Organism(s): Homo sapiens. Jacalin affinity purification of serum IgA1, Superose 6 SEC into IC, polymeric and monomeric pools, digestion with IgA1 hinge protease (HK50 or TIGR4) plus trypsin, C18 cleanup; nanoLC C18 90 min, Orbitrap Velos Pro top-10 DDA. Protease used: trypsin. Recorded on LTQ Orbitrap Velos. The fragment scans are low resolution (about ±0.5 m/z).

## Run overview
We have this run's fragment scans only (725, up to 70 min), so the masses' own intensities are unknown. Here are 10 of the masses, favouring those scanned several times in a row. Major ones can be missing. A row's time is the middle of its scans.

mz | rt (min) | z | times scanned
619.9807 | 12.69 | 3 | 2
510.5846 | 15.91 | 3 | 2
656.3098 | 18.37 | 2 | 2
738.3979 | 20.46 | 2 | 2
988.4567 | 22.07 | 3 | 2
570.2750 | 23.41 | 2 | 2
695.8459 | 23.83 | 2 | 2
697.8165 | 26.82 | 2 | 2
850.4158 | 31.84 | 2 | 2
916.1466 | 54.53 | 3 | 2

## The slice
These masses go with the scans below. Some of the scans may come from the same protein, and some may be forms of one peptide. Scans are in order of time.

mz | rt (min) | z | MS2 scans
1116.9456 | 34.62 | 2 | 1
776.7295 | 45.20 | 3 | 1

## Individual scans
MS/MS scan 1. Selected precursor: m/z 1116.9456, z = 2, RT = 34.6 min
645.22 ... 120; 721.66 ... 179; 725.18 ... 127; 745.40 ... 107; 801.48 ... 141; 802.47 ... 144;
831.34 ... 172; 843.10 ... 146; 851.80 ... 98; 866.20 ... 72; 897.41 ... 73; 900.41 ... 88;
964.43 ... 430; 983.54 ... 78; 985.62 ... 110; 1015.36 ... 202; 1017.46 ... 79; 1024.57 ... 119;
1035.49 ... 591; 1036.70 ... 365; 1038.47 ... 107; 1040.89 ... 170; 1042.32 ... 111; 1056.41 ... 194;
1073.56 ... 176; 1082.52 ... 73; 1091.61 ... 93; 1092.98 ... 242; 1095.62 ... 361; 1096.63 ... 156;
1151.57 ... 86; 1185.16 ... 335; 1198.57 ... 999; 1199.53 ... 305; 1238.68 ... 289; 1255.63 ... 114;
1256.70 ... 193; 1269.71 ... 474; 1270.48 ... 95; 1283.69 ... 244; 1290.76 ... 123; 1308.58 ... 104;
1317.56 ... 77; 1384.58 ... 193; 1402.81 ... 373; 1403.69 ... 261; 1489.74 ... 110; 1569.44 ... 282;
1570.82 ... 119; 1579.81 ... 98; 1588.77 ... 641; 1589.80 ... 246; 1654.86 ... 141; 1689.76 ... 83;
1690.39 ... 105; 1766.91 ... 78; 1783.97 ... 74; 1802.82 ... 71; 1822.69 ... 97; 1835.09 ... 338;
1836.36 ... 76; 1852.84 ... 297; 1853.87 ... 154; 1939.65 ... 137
What each peak is: y5+ 645.22 | b13++ 745.40 | b7+ 801.48 | y7+ 831.34 | b8+ 964.43 | y9+ 1035.49 | y10+ 1198.57 | y10+ iso1 1199.53 | b11+ 1255.63 | y11+ 1269.71 | b12-H2O+ 1384.58 | b12+ 1402.81 | b12+ iso1 1403.69 | b13+ 1489.74 | b14-H2O+ 1570.82 | y13+ 1579.81 | b14+ 1588.77 | b14+ iso1 1589.80 | b15+ 1689.76 | y15+ 1822.69 | b16+ 1852.84 | b16+ iso1 1853.87
Interpretation: HSGEENFYAYGFSVTYSC[Carbamidomethyl]D (confidence 99%)
From: C4b-binding protein alpha chain (C4BPA, P04003)

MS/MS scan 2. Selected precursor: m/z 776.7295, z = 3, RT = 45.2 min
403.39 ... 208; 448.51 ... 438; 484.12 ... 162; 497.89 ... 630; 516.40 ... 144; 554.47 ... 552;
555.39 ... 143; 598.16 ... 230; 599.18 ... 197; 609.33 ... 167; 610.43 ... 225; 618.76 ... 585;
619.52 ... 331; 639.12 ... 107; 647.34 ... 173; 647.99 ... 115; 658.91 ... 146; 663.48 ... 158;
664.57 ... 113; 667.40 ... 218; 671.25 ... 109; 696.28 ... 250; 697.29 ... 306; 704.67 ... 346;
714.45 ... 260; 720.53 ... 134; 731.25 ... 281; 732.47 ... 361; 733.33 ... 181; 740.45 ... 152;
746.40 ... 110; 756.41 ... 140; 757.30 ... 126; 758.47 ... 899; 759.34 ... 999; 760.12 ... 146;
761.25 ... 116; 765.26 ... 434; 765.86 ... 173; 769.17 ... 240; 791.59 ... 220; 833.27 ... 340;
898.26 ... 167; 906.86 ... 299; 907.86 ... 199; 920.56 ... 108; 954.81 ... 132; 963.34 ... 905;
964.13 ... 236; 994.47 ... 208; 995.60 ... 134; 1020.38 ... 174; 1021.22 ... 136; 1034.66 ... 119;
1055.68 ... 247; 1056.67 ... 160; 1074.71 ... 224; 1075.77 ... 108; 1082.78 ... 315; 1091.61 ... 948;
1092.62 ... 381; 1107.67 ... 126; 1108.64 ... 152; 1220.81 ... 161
What each peak is: -
Interpretation: not identified

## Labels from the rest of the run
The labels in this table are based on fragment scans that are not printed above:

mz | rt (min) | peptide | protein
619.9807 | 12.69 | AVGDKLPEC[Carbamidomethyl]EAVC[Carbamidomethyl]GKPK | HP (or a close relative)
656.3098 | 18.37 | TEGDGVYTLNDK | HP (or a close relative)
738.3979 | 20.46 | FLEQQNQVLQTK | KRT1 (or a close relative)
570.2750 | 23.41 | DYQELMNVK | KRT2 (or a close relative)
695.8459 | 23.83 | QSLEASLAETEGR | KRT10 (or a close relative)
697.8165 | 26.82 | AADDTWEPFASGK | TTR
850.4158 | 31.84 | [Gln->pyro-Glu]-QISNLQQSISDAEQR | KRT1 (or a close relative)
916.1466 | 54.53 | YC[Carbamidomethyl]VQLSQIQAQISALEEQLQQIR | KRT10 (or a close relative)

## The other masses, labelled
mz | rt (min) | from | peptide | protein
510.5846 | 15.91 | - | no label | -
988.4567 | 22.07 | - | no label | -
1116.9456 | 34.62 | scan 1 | HSGEENFYAYGFSVTYSC[Carbamidomethyl]D | C4BPA
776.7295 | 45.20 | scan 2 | no label | -